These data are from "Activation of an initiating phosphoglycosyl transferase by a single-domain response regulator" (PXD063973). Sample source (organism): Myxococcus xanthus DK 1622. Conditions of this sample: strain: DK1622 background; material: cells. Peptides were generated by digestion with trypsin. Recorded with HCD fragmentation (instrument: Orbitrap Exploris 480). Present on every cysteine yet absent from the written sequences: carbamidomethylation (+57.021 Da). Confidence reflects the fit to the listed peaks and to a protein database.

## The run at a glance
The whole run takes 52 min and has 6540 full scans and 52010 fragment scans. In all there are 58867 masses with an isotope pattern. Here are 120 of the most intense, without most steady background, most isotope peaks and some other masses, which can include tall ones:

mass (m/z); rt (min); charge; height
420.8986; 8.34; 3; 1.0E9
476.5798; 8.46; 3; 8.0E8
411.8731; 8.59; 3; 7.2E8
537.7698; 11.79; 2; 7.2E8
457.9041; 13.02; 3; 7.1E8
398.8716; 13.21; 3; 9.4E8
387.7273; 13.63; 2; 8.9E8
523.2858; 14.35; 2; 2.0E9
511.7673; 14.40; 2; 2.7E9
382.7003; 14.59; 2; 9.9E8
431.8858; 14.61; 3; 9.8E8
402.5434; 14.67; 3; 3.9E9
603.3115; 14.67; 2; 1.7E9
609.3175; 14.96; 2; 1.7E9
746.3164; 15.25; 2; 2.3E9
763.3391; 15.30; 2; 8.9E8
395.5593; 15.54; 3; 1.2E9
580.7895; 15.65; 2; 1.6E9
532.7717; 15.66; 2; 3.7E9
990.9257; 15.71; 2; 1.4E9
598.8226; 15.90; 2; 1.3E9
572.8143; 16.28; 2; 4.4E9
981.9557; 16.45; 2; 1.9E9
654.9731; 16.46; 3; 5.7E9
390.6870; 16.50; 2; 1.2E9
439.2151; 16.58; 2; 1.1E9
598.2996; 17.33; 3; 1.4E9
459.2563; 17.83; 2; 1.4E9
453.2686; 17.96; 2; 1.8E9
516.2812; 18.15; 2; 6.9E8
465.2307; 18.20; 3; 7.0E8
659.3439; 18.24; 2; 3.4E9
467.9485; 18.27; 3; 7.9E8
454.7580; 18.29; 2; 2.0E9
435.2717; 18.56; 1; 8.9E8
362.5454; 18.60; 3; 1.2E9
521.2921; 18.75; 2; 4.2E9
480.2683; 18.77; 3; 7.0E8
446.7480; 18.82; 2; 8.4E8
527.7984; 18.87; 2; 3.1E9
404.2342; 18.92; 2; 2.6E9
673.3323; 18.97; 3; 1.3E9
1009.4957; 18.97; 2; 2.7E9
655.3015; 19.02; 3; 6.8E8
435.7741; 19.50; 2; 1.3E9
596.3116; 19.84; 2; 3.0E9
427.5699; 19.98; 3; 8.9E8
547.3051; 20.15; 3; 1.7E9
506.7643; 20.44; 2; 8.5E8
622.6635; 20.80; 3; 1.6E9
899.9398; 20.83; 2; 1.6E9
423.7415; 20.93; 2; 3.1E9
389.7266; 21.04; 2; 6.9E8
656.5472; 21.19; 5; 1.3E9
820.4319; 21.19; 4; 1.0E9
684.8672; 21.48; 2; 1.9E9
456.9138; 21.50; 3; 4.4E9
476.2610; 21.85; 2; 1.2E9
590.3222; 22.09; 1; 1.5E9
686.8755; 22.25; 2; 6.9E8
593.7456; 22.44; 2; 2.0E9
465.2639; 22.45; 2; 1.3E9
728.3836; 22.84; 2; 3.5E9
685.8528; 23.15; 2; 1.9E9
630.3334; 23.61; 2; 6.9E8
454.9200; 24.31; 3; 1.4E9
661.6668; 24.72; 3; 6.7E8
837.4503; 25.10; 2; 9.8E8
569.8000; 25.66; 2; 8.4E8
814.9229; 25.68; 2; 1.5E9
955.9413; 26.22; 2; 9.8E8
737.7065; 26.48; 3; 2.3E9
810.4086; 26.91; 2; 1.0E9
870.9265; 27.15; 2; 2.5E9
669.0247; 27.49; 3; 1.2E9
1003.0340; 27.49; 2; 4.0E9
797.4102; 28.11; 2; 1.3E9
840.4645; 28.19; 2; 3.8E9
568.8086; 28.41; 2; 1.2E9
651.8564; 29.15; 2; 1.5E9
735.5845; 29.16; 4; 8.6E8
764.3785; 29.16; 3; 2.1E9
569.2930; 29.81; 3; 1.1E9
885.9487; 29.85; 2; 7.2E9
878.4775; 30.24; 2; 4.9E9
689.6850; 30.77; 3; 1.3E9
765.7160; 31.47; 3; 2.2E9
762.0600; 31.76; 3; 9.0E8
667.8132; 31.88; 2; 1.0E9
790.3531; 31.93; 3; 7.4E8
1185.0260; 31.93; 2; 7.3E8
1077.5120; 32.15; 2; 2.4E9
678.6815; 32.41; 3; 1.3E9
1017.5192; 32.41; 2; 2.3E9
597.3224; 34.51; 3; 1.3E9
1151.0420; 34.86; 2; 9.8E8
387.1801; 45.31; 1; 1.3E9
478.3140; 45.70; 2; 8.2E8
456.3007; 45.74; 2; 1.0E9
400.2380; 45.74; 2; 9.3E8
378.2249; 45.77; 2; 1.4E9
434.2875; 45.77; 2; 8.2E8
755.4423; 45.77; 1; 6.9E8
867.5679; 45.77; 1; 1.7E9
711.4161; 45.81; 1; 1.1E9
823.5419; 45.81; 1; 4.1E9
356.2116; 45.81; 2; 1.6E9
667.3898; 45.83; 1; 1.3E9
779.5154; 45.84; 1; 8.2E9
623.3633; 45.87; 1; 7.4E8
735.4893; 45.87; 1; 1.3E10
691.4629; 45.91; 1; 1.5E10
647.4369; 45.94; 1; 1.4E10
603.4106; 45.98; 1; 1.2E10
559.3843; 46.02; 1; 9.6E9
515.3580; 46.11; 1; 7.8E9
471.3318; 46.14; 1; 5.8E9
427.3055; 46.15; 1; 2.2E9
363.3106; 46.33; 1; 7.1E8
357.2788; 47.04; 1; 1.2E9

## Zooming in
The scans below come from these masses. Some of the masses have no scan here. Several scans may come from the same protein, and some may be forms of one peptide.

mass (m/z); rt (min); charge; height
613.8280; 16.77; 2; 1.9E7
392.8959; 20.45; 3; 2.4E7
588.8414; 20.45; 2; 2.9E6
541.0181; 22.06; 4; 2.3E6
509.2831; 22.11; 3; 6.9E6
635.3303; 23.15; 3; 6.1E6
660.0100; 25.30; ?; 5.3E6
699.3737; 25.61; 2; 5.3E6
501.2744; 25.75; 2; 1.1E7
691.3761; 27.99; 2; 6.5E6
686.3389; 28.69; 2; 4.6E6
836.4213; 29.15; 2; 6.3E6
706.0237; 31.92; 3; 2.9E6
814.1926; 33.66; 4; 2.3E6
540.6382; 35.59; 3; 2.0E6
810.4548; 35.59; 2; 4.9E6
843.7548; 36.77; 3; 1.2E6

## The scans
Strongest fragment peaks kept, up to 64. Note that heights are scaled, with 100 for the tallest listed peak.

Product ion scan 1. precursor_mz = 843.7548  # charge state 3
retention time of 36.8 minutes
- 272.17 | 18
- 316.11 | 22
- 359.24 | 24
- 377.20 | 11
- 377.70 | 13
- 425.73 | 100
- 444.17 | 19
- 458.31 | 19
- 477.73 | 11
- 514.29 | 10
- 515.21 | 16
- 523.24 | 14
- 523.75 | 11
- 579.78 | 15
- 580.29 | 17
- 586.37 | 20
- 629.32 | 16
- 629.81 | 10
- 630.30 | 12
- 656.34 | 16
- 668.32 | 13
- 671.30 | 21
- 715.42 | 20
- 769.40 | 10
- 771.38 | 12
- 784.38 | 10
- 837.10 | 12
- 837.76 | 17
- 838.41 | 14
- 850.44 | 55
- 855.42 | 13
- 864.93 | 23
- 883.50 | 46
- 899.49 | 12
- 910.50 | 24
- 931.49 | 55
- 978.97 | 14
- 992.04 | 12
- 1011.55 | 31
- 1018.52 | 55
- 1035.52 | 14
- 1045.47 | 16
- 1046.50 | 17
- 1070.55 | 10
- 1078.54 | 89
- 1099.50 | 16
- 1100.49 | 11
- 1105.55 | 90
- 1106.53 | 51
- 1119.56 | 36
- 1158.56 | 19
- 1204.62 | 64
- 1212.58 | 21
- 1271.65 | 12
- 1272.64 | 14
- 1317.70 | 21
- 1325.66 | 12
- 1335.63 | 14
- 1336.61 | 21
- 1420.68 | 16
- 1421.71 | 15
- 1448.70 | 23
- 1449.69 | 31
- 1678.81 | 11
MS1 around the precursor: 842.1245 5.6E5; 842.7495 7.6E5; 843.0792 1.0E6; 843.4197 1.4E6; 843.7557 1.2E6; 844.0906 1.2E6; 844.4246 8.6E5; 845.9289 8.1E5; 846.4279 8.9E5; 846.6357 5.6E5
Identified fragments: 359.24 -> y3 | 458.31 -> y4 | 586.37 -> y5 | 715.42 -> y6 | 931.49 -> y8 | 1018.52 -> y9 | 1105.55 -> y10 | 1204.62 -> y11 | 1317.70 -> y12 | 316.11 -> b3 | 444.17 -> b4 | 515.21 -> b5 | 671.30 -> b7 | 784.38 -> b8 | 855.42 -> b9 | 1099.50 -> b11 | 1212.58 -> b12 | 1325.66 -> b13 | 864.93 -> y16-NH3++ | 838.41 -> b9-NH3 | 837.76 -> parent-H2O+++
Sequence: DEAQAGVLADELLVSSSEEQVALR [fairly high]

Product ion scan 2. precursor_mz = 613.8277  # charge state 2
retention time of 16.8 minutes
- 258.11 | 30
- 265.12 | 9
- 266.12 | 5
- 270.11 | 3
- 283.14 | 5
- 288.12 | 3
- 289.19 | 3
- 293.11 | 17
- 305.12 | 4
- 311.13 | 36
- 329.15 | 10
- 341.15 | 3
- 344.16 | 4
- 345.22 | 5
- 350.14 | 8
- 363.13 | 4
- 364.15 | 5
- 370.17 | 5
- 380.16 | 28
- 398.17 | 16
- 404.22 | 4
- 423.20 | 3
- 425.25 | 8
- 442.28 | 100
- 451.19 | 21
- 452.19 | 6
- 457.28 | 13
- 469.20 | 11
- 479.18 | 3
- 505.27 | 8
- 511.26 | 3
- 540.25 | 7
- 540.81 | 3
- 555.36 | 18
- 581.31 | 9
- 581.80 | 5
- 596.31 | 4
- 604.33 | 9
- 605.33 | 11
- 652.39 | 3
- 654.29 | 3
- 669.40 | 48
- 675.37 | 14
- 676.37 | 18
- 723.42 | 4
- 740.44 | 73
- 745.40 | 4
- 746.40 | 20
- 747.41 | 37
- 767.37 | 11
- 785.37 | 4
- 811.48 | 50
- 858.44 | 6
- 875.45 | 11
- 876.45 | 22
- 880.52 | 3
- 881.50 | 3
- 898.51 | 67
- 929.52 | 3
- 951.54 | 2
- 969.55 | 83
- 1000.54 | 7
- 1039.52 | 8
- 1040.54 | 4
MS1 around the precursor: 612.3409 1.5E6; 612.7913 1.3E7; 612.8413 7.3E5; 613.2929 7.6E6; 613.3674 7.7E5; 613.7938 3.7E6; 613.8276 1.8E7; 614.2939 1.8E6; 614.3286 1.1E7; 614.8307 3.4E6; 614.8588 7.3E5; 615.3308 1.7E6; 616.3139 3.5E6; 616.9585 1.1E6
Identified fragments: 345.22 -> y3 | 442.28 -> y4 | 555.36 -> y5 | 669.40 -> y6 | 740.44 -> y7 | 811.48 -> y8 | 898.51 -> y9 | 969.55 -> y10 | 258.11 -> b2 | 329.15 -> b3 | 425.25 -> y4-NH3 | 951.54 -> y10-H2O | 311.13 -> b3-H2O | 398.17 -> b4-H2O | 469.20 -> b5-H2O | 540.25 -> b6-H2O | 654.29 -> b7-H2O | 767.37 -> b8-H2O | 344.16 -> int. SAAN
Sequence: EQASAANIPAVR [high]
Likely also present: DAYEAAVTDAAK, 2+, precursor 612.79. Ions: 289.19 -> y3 | 350.14 -> b3 | 404.22 -> y4 | 479.18 -> b4 | 505.27 -> y5 | 604.33 -> y6 | 675.37 -> y7 | 746.40 -> y8 | 875.45 -> y9

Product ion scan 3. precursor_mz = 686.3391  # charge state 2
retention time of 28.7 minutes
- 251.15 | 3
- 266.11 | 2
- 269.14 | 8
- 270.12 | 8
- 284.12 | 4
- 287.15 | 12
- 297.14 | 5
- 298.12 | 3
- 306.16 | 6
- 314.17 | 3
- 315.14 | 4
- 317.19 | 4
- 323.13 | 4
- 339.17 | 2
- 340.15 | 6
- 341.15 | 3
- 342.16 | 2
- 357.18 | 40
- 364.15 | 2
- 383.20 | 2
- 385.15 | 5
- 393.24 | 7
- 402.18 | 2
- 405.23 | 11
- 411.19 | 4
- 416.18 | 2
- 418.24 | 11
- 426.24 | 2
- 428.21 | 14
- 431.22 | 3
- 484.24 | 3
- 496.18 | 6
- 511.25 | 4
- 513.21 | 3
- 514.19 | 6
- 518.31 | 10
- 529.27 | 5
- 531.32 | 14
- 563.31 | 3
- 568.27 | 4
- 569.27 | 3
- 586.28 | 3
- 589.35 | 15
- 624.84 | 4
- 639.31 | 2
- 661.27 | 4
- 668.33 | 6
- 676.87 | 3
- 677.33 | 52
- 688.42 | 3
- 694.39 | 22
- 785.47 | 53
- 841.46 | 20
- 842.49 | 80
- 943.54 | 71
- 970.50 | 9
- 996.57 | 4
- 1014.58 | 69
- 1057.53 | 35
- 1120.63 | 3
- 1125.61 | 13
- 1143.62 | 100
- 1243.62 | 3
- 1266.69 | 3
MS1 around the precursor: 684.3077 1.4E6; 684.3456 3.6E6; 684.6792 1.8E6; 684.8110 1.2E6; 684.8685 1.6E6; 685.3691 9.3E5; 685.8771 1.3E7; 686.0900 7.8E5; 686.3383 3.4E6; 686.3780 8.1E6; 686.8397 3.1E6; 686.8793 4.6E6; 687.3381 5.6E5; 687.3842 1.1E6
Identified fragments: 317.19 -> y3 | 418.24 -> y4 | 531.32 -> y5 | 694.39 -> y6 | 841.46 -> y7 | 970.50 -> y8 | 1057.53 -> y9 | 529.27 -> y9++ | 1243.62 -> y10 | 315.14 -> b2 | 402.18 -> b3 | 297.14 -> b2-H2O | 298.12 -> b2-NH3 | 385.15 -> b3-NH3 | 513.21 -> b4-H2O | 514.19 -> b4-NH3 | 661.27 -> b5-NH3 | 287.15 -> a2 | 677.33 -> parent-H2O++
Sequence: QWSEFYLTAAR [high]

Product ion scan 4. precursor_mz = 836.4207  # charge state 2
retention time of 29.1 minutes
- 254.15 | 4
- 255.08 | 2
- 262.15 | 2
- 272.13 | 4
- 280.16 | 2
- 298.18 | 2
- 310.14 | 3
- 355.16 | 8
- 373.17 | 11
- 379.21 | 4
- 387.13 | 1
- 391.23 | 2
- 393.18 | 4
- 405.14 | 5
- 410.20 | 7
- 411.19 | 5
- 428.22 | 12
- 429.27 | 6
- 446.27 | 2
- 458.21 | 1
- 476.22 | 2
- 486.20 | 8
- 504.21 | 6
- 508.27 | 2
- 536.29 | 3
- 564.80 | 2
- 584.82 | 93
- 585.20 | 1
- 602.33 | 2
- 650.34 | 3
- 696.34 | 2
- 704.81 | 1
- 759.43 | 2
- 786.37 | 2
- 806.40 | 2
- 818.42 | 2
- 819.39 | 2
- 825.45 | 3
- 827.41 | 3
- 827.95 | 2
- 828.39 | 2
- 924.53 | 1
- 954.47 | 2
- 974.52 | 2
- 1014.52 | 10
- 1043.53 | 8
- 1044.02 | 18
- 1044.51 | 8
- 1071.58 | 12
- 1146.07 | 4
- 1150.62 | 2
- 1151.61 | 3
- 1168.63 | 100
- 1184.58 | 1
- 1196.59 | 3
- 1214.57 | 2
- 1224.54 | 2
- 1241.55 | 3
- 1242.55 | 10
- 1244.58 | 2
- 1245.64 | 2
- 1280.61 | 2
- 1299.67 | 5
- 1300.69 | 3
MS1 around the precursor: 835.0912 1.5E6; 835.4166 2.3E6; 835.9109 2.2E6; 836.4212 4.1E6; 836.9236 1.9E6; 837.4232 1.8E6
Identified fragments: 262.15 -> y2 | 446.27 -> y4 | 759.43 -> y7 | 974.52 -> y9 | 1071.58 -> y10 | 536.29 -> y10++ | 1168.63 -> y11 | 584.82 -> y11++ | 1299.67 -> y12 | 650.34 -> y12++ | 272.13 -> b3 | 373.17 -> b4 | 504.21 -> b5 | 1150.62 -> y11-H2O | 1151.61 -> y11-NH3 | 355.16 -> b4-H2O | 486.20 -> b5-H2O | 476.22 -> a5 | 827.41 -> parent-H2O++ | 410.20 -> int. PPSQ
Sequence: GVDTMPPSQALEALSR [high]

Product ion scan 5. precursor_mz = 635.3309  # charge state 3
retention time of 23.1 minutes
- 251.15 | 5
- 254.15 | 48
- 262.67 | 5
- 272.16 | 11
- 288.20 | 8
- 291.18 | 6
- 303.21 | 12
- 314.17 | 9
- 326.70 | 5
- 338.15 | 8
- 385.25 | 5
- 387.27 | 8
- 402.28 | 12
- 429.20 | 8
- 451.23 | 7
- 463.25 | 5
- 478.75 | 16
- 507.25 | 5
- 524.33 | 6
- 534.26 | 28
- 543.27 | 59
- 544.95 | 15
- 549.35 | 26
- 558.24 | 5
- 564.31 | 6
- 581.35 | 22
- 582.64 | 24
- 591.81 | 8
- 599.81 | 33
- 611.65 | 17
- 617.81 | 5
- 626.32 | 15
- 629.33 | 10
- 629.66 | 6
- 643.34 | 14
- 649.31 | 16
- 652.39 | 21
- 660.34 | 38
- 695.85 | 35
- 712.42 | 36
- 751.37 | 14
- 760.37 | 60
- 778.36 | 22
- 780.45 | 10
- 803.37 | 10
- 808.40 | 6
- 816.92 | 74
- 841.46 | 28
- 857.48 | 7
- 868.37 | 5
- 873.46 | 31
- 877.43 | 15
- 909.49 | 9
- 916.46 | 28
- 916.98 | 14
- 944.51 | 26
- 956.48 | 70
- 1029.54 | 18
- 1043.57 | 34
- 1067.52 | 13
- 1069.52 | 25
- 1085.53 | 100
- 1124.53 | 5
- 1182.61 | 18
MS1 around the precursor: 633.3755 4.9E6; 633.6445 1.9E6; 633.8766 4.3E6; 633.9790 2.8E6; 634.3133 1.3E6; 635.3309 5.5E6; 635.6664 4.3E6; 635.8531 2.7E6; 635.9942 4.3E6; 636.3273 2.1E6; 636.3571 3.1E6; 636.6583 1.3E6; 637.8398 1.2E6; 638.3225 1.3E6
Identified fragments: 288.20 -> y2 | 387.27 -> y3 | 524.33 -> y4 | 262.67 -> y4++ | 581.35 -> y5 | 291.18 -> y5++ | 652.39 -> y6 | 326.70 -> y6++ | 780.45 -> y7 | 909.49 -> y8 | 1069.52 -> y9 | 1182.61 -> y10 | 591.81 -> y10++ | 660.34 -> y11++ | 695.85 -> y12++ | 760.37 -> y13++ | 816.92 -> y14++ | 544.95 -> y14+++ | 873.46 -> y15++ | 582.64 -> y15+++ | 916.98 -> y16++ | 611.65 -> y16+++ | 272.16 -> b3 | 385.25 -> b4 | 1124.53 -> b10 | 751.37 -> y13-H2O++ | 808.40 -> y14-NH3++ | 254.15 -> b3-H2O | 617.81 -> b11-H2O++ | 629.33 -> parent-H2O+++ | 629.66 -> parent-NH3+++ | 251.15 -> int. HL | 314.17 -> int. LEA | 338.15 -> int. EAH | 451.23 -> int. LEAH
Sequence: ASLLEAHLCEQAGHVLR [high]
Likely also present: VQVSTLPLEER, 2+, precursor 635.85. Ions: 643.34 -> y5 | 857.48 -> y7 | 944.51 -> y8 | 1043.57 -> y9

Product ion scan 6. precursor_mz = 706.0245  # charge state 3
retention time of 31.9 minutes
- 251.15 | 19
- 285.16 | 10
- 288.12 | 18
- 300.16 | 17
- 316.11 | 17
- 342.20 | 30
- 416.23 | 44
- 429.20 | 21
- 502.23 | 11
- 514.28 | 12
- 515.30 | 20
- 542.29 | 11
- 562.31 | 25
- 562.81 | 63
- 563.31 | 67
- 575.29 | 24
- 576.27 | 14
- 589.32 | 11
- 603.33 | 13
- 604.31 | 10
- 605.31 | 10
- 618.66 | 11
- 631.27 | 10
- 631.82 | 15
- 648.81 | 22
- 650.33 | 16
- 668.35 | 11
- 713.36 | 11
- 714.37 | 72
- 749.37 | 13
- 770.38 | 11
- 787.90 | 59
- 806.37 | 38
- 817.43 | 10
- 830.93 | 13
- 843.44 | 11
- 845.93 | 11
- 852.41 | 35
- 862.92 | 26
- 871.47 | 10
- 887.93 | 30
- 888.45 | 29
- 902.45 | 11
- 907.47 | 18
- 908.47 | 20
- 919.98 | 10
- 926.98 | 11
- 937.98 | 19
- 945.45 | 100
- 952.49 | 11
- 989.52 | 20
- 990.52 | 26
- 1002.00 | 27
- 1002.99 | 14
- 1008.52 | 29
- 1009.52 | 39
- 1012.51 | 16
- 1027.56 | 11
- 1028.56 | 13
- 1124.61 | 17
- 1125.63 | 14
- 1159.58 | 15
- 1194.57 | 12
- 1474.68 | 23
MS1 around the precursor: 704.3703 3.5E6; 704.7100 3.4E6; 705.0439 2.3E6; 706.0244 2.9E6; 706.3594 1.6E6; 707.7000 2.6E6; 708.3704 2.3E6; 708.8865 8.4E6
Identified fragments: 416.23 -> y3 | 515.30 -> y4 | 650.33 -> y12++ | 714.37 -> y14++ | 787.90 -> y15++ | 852.41 -> y16++ | 887.93 -> y17++ | 945.45 -> y18++ | 1002.00 -> y19++ | 342.20 -> b3 | 542.29 -> b5 | 300.16 -> int. LDA | 316.11 -> int. DAE | 429.20 -> int. LDAE
Sequence: ILDAEFGAGRPACSGVVHLF [fairly high]

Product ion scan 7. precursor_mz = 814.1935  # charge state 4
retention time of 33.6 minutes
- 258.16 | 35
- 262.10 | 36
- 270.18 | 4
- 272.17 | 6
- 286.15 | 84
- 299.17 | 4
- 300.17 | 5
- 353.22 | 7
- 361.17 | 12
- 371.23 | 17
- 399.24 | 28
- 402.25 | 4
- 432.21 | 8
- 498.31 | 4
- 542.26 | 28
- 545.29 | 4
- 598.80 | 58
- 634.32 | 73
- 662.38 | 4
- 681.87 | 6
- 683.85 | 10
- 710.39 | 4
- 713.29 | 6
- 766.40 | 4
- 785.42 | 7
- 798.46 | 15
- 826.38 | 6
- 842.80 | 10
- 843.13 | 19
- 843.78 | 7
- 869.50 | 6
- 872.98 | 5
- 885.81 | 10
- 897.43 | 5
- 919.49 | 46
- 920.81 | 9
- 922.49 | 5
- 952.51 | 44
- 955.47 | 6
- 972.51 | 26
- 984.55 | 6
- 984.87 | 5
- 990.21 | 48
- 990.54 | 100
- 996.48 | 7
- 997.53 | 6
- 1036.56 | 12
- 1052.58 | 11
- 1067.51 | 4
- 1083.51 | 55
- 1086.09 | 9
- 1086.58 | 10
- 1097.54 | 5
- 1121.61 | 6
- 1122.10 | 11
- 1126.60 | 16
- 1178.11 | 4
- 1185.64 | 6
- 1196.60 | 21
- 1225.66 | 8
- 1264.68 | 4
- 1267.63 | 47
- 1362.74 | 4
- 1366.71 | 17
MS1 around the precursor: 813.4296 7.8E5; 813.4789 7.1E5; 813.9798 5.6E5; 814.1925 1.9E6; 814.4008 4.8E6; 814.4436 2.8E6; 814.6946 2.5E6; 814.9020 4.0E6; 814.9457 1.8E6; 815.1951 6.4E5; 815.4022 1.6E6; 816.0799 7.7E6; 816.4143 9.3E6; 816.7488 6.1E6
Identified fragments: 402.25 -> y4 | 798.46 -> y7 | 869.50 -> y8 | 1126.60 -> y10 | 1225.66 -> y11 | 1362.74 -> y12 | 681.87 -> y12++ | 972.51 -> y18++ | 1036.56 -> y19++ | 1086.09 -> y20++ | 1121.61 -> y21++ | 1185.64 -> y22++ | 842.80 -> y24+++ | 885.81 -> y25+++ | 919.49 -> y26+++ | 952.51 -> y27+++ | 990.21 -> y28+++ | 286.15 -> b2 | 399.24 -> b3 | 498.31 -> b4 | 785.42 -> b7 | 710.39 -> b6-H2O | 258.16 -> a2 | 299.17 -> int. VQA | 843.13 -> y24+++ isotope | 990.54 -> y28+++ isotope
Sequence: VWLVTEGVQAVKPGEQVAHVEQAPLWGLGR [high]
Likely also present: VGITPEGDWQIAVAGD, 2+, precursor 814.40. Ions: 262.10 -> y3 | 270.18 -> b3 | 361.17 -> y4 | 371.23 -> b4 | 432.21 -> y5 | 545.29 -> y6 | 1083.51 -> b10 | 1196.60 -> b11 | 1267.63 -> b12 | 1366.71 -> b13

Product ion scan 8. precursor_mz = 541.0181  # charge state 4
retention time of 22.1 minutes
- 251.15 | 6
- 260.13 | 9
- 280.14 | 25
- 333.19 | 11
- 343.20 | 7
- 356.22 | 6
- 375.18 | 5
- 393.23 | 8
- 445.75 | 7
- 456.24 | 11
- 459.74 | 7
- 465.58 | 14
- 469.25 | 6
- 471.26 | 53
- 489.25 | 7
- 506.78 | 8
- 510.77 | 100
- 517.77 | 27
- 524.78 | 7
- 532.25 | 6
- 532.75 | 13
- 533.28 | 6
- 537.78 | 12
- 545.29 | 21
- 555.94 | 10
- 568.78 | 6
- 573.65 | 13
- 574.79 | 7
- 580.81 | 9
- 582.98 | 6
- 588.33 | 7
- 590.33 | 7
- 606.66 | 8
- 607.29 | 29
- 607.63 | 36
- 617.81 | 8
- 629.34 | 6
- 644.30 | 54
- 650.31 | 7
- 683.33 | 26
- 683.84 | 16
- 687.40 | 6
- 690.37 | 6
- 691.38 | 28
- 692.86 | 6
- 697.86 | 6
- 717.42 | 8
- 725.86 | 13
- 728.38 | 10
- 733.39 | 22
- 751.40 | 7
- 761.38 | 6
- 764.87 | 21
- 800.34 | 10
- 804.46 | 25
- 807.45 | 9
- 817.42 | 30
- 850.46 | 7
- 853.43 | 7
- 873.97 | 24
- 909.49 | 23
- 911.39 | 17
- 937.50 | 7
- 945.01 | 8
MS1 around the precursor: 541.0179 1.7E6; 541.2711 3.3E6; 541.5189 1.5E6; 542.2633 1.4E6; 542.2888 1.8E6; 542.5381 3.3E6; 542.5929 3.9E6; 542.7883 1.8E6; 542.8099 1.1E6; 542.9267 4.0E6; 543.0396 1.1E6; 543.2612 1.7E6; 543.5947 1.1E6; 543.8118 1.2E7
Identified fragments: 510.77 -> y9++ | 617.81 -> y11++ | 683.33 -> y12++ | 764.87 -> y13++ | 555.94 -> y14+++ | 607.29 -> y16+++ | 650.31 -> y17+++ | 607.63 -> y16+++ isotope
Sequence: LVEPGHYMVDPSRAEGFTR [fairly high]

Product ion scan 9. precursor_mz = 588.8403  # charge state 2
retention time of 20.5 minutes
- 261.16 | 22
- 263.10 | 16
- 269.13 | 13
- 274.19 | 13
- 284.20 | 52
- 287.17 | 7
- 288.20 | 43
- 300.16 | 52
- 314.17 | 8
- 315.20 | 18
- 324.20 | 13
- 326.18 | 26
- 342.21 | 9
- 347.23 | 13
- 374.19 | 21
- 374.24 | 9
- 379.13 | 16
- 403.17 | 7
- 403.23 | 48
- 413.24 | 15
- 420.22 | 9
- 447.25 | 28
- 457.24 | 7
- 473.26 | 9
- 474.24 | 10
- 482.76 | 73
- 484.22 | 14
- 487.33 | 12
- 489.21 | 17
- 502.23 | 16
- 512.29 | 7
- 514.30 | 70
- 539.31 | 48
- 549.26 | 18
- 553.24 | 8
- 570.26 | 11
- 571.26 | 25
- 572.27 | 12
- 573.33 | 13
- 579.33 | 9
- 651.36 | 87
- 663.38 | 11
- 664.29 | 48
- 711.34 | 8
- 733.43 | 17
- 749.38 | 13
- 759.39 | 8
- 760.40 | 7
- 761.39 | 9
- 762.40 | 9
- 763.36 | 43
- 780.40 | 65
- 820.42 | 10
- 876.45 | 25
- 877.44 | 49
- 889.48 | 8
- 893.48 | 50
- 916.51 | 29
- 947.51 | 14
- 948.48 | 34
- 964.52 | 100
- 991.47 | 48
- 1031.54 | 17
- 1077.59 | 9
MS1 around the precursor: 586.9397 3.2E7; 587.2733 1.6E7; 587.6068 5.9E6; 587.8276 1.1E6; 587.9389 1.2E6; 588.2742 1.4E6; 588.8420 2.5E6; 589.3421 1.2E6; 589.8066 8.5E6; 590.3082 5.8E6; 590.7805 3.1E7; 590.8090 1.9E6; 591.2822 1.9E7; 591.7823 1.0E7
Identified fragments: 288.20 -> y2 | 514.30 -> y4 | 651.36 -> y5 | 326.18 -> y5++ | 780.40 -> y6 | 893.48 -> y7 | 447.25 -> y7++ | 964.52 -> y8 | 482.76 -> y8++ | 539.31 -> y9++ | 284.20 -> b3 | 663.38 -> b6 | 889.48 -> b8 | 762.40 -> y6-H2O | 876.45 -> y7-NH3 | 947.51 -> y8-NH3 | 314.17 -> int. ALE
Sequence: VLALEHPELR [high]
Likely also present: AIDLVDEASSR, 2+, precursor 588.30. Ions: 300.16 -> b3 | 420.22 -> y4 | 549.26 -> y5 | 664.29 -> y6 | 763.36 -> y7 | 991.47 -> y9

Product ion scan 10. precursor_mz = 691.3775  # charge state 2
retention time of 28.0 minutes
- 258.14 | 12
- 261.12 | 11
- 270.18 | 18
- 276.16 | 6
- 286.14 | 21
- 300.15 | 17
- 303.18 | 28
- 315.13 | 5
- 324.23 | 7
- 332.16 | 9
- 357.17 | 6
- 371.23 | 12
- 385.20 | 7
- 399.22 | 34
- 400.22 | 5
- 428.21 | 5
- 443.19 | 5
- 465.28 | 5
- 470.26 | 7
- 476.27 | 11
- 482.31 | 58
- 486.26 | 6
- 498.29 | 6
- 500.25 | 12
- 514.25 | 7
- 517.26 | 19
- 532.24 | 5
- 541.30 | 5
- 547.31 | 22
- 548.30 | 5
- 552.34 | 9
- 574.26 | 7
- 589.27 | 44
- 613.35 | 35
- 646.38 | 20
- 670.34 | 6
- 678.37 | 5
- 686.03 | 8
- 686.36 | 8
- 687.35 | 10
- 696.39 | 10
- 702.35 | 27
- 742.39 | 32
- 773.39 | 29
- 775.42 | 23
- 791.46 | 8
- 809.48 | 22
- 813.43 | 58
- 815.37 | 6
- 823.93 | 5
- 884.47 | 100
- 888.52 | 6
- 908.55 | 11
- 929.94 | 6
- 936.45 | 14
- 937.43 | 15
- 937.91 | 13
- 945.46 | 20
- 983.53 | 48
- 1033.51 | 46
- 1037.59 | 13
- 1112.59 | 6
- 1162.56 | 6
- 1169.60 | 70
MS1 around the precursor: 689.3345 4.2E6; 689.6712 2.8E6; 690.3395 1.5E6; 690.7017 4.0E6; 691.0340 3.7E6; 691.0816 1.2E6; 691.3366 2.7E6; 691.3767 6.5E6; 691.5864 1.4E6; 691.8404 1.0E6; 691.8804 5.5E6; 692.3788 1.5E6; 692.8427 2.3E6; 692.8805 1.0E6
Identified fragments: 482.31 -> y4 | 613.35 -> y5 | 742.39 -> y6 | 813.43 -> y7 | 884.47 -> y8 | 983.53 -> y9 | 1169.60 -> y11 | 270.18 -> b3 | 399.22 -> b4 | 498.29 -> b5 | 286.14 -> int. GEV | 300.15 -> int. LGE
Sequence: VLGEVAAEMPPLR [high]
Likely also present: EKVEPLLVEPYALGNDQR, 3+, precursor 690.70. Ions: 258.14 -> b2 | 303.18 -> y2 | 486.26 -> b4 | 589.27 -> y5 | 696.39 -> b6 | 702.35 -> y6 | 773.39 -> y7 | 809.48 -> b7 | 936.45 -> y8 | 1033.51 -> y9 | 1037.59 -> b9 | 1162.56 -> y10

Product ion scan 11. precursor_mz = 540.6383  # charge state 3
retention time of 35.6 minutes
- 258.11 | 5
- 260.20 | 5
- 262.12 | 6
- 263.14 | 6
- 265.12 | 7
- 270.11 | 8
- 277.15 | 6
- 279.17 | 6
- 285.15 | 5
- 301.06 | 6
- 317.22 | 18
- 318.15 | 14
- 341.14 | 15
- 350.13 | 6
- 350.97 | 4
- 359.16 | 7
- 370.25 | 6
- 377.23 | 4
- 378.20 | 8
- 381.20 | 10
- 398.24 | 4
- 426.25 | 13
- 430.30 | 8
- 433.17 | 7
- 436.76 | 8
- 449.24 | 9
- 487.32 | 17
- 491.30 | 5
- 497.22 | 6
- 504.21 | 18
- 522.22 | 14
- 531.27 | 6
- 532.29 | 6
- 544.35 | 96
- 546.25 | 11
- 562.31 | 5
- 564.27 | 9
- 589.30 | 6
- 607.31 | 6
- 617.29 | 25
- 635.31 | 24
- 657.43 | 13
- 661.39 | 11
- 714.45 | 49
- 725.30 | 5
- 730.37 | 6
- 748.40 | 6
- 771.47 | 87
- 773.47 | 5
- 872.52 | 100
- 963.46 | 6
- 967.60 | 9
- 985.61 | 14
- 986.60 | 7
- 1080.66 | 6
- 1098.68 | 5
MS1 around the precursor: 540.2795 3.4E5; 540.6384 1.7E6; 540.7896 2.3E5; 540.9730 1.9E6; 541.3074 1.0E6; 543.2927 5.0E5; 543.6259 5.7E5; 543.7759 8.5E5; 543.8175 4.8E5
Identified fragments: 260.20 -> y2 | 317.22 -> y3 | 430.30 -> y4 | 487.32 -> y5 | 544.35 -> y6 | 657.43 -> y7 | 714.45 -> y8 | 771.47 -> y9 | 872.52 -> y10 | 436.76 -> y10++ | 985.61 -> y11 | 1098.68 -> y12 | 258.11 -> b3 | 359.16 -> b4 | 522.22 -> b5 | 635.31 -> b6 | 748.40 -> b7 | 967.60 -> y11-H2O | 1080.66 -> y12-H2O | 341.14 -> b4-H2O | 504.21 -> b5-H2O | 617.29 -> b6-H2O | 730.37 -> b7-H2O | 607.31 -> a6 | 265.12 -> int. TY | 277.15 -> int. YL | 285.15 -> int. GGLG | 378.20 -> int. TYL | 449.24 -> int. ATYL
Sequence: ADATYLITGGLGGLGLK [high]

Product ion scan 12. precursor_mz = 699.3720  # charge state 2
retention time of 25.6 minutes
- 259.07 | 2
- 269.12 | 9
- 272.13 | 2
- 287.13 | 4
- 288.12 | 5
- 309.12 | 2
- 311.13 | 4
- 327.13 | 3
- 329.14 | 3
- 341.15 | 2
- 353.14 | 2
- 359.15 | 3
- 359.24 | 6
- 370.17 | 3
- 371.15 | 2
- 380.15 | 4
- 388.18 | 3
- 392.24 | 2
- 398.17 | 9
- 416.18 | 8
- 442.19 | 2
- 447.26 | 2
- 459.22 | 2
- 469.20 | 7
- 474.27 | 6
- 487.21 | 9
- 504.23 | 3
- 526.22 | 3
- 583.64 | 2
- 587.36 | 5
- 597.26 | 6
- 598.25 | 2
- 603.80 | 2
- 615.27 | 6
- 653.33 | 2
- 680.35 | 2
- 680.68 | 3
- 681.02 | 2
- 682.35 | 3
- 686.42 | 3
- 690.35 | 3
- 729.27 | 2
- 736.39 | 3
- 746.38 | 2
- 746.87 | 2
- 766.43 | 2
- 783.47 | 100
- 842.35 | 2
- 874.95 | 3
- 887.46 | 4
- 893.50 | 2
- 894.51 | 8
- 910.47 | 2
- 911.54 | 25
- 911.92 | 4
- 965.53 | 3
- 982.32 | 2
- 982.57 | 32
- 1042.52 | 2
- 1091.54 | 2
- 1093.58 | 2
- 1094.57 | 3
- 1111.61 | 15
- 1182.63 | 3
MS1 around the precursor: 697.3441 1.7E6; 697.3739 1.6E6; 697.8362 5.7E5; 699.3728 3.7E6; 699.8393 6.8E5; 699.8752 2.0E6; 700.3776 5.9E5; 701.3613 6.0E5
Identified fragments: 359.24 -> y3 | 474.27 -> y4 | 587.36 -> y5 | 686.42 -> y6 | 783.47 -> y7 | 392.24 -> y7++ | 911.54 -> y8 | 982.57 -> y9 | 1111.61 -> y10 | 1182.63 -> y11 | 287.13 -> b4 | 416.18 -> b5 | 487.21 -> b6 | 615.27 -> b7 | 766.43 -> y7-NH3 | 893.50 -> y8-H2O | 894.51 -> y8-NH3 | 447.26 -> y8-H2O++ | 965.53 -> y9-NH3 | 1093.58 -> y10-H2O | 1094.57 -> y10-NH3 | 269.12 -> b4-H2O | 398.17 -> b5-H2O | 469.20 -> b6-H2O | 597.26 -> b7-H2O | 598.25 -> b7-NH3 | 388.18 -> a5 | 459.22 -> a6 | 272.13 -> int. AEA | 288.12 -> int. SAE
Sequence: GASAEAQPVLDALR [high]

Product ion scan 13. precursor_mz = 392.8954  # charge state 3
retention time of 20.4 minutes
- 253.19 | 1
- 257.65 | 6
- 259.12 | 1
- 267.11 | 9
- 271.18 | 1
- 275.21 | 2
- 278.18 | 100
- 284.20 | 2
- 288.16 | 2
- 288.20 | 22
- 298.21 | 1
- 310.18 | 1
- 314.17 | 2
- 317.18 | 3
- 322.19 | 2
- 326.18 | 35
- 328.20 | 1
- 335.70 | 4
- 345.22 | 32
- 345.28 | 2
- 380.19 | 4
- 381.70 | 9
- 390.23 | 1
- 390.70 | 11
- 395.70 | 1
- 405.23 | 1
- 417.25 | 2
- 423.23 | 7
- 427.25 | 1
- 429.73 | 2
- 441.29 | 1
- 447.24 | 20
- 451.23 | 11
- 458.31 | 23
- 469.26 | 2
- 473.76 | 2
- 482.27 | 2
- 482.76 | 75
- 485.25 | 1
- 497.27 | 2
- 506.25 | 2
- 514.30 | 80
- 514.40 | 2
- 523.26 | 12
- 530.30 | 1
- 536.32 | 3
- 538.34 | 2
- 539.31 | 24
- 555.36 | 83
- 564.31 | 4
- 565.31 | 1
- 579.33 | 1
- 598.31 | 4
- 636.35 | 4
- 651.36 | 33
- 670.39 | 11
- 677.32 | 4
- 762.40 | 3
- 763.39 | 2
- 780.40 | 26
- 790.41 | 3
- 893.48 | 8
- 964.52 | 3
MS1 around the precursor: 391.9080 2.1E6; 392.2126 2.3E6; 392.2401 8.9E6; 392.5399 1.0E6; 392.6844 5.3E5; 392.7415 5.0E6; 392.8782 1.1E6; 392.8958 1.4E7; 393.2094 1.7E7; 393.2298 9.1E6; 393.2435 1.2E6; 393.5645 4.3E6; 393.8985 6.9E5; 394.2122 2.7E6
The same neutral mass as scan 9, at another charge and at about the same time. The peaks in common include scan 9's y5, y5++, y6, y7, y7++, y8, y8++ and y9++.
Identified fragments: 288.20 -> y2 | 417.25 -> y3 | 514.30 -> y4 | 257.65 -> y4++ | 651.36 -> y5 | 326.18 -> y5++ | 780.40 -> y6 | 390.70 -> y6++ | 893.48 -> y7 | 447.24 -> y7++ | 964.52 -> y8 | 482.76 -> y8++ | 539.31 -> y9++ | 284.20 -> b3 | 271.18 -> y2-NH3 | 497.27 -> y4-NH3 | 317.18 -> y5-H2O++ | 762.40 -> y6-H2O | 381.70 -> y6-H2O++ | 473.76 -> y8-H2O++ | 530.30 -> y9-H2O++ | 267.11 -> int. EH | 298.21 -> int. LAL | 314.17 -> int. ALE | 380.19 -> int. LEH | 427.25 -> int. LALE | 451.23 -> int. ALEH
Sequence: VLALEHPELR [high]

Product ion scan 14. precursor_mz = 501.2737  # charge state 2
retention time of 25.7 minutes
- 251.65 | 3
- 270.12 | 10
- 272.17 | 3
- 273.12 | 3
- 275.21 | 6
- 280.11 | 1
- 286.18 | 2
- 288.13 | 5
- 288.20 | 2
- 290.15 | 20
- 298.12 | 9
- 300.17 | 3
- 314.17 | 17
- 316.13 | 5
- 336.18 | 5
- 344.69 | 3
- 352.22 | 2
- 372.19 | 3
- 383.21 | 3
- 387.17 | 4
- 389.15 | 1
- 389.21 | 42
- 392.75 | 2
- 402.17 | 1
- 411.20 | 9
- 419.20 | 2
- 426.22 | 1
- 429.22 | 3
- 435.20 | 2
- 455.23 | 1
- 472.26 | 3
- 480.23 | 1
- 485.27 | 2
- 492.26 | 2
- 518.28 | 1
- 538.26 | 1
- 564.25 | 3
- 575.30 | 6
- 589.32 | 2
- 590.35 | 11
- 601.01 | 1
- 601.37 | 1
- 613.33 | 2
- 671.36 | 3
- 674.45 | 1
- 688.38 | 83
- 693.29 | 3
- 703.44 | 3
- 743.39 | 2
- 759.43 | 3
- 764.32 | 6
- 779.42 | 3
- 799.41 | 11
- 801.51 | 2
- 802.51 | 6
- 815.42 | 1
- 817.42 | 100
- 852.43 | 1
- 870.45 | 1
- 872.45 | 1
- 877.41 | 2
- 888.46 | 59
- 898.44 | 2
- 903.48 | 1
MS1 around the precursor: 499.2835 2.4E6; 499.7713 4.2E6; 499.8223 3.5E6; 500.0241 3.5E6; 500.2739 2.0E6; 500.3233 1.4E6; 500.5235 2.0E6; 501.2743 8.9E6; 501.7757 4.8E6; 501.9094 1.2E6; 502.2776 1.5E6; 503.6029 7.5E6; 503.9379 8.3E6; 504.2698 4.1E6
Identified fragments: 290.15 -> y2 | 389.21 -> y3 | 251.65 -> y4++ | 688.38 -> y5 | 344.69 -> y5++ | 817.42 -> y6 | 888.46 -> y7 | 314.17 -> b3 | 613.33 -> b5 | 273.12 -> y2-NH3 | 372.19 -> y3-NH3 | 485.27 -> y4-NH3 | 671.36 -> y5-NH3 | 336.18 -> y5-NH3++ | 799.41 -> y6-H2O | 870.45 -> y7-H2O | 286.18 -> a3 | 272.17 -> int. WL-CO | 300.17 -> int. WL | 387.17 -> int. AEW | 411.20 -> int. EWL-H2O | 429.22 -> int. EWL
Sequence: LAEWLVDR [high]
Likely also present: EALNQALAEEMER, 3+, precursor 501.91. Ions: 435.20 -> y3 | 564.25 -> y4 | 693.29 -> y5 | 764.32 -> y6 | 877.41 -> y7

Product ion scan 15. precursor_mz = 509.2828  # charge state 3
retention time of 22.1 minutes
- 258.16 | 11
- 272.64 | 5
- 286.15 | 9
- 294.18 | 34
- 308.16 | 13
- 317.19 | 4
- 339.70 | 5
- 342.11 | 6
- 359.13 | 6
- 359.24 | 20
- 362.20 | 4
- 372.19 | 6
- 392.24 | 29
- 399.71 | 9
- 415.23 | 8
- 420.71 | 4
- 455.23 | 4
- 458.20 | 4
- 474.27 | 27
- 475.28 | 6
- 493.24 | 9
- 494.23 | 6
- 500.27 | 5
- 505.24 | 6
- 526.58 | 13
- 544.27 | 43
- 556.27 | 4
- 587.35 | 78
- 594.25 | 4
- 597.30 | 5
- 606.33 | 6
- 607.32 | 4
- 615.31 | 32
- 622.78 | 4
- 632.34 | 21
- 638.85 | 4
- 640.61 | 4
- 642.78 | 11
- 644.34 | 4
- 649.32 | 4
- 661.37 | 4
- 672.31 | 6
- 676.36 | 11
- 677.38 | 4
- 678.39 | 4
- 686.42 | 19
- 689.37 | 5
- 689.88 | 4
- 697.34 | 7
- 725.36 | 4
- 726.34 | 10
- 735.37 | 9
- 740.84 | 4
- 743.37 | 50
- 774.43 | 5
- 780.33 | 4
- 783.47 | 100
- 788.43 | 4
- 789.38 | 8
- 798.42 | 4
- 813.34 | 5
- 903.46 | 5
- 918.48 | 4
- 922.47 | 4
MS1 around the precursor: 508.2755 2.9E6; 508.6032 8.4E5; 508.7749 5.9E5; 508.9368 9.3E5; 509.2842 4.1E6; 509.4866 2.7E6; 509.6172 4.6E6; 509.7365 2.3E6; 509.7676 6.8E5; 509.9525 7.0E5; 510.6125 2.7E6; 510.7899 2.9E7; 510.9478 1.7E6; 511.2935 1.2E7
Against scan 12, the neutral mass is about 128.10 Da heavier. The peaks in common include that scan's y3, y4, y5, y6, y7 and y7++. Moved by the same mass: that scan's b4 to 415.23 (b5 here), b5 to 544.27 (b6 here), b6 to 615.31 (b7 here), b7 to 743.37 (b8 here).
Identified fragments: 359.24 -> y3 | 474.27 -> y4 | 587.35 -> y5 | 294.18 -> y5++ | 686.42 -> y6 | 783.47 -> y7 | 392.24 -> y7++ | 415.23 -> b5 | 544.27 -> b6 | 272.64 -> b6++ | 615.31 -> b7 | 308.16 -> b7++ | 743.37 -> b8 | 372.19 -> b8++ | 420.71 -> b9++ | 676.36 -> b14++ | 597.30 -> b7-H2O | 725.36 -> b8-H2O | 726.34 -> b8-NH3 | 922.47 -> b10-NH3
Sequence: KGASAEAQPVLDALR [high]

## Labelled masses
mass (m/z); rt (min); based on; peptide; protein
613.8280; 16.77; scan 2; EQASAANIPAVR; Polyketide synthase (Q1D3S7)
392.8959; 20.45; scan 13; VLALEHPELR; Polyketide synthase (Q1D3S7)
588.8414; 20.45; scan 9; VLALEHPELR; Polyketide synthase (Q1D3S7)
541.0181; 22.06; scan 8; LVEPGHYMVDPSRAEGFTR; Polyketide synthase (Q1D3S7)
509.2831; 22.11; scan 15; KGASAEAQPVLDALR; Polyketide synthase (Q1D3S7)
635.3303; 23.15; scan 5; ASLLEAHLCEQAGHVLR; Polyketide synthase (Q1D3S7)
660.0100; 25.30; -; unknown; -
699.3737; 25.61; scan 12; GASAEAQPVLDALR; Polyketide synthase (Q1D3S7)
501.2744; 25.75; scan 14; LAEWLVDR; Polyketide synthase (Q1D3S7)
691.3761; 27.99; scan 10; VLGEVAAEMPPLR; Polyketide synthase (Q1D3S7)
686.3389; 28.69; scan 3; QWSEFYLTAAR; Polyketide synthase (Q1D3S7)
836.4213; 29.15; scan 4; GVDTMPPSQALEALSR; Polyketide synthase (Q1D3S7)
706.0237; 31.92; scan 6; ILDAEFGAGRPACSGVVHLF; Polyketide synthase (Q1D3S7)
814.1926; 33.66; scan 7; VWLVTEGVQAVKPGEQVAHVEQAPLWGLGR; Polyketide synthase (Q1D3S7)
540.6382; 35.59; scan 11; ADATYLITGGLGGLGLK; Polyketide synthase (Q1D3S7)
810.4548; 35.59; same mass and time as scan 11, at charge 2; ADATYLITGGLGGLGLK; Polyketide synthase (Q1D3S7)
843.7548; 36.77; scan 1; DEAQAGVLADELLVSSSEEQVALR; Polyketide synthase (Q1D3S7)

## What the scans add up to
- Scans 1, 2, 3, 4, 5, 6, 7, 8, 9, 10, 11, 12, 13, 14 and 15: 14 peptides of Polyketide synthase (MXAN_4528, Q1D3S7). These scans cover residues 1280-1318, 1361-1400, 1410-1433, 1457-1481, 1492-1506, 1528-1540, 1655-1670, 1688-1698, 1708-1719 and 1735-1751 of its 1857 residues.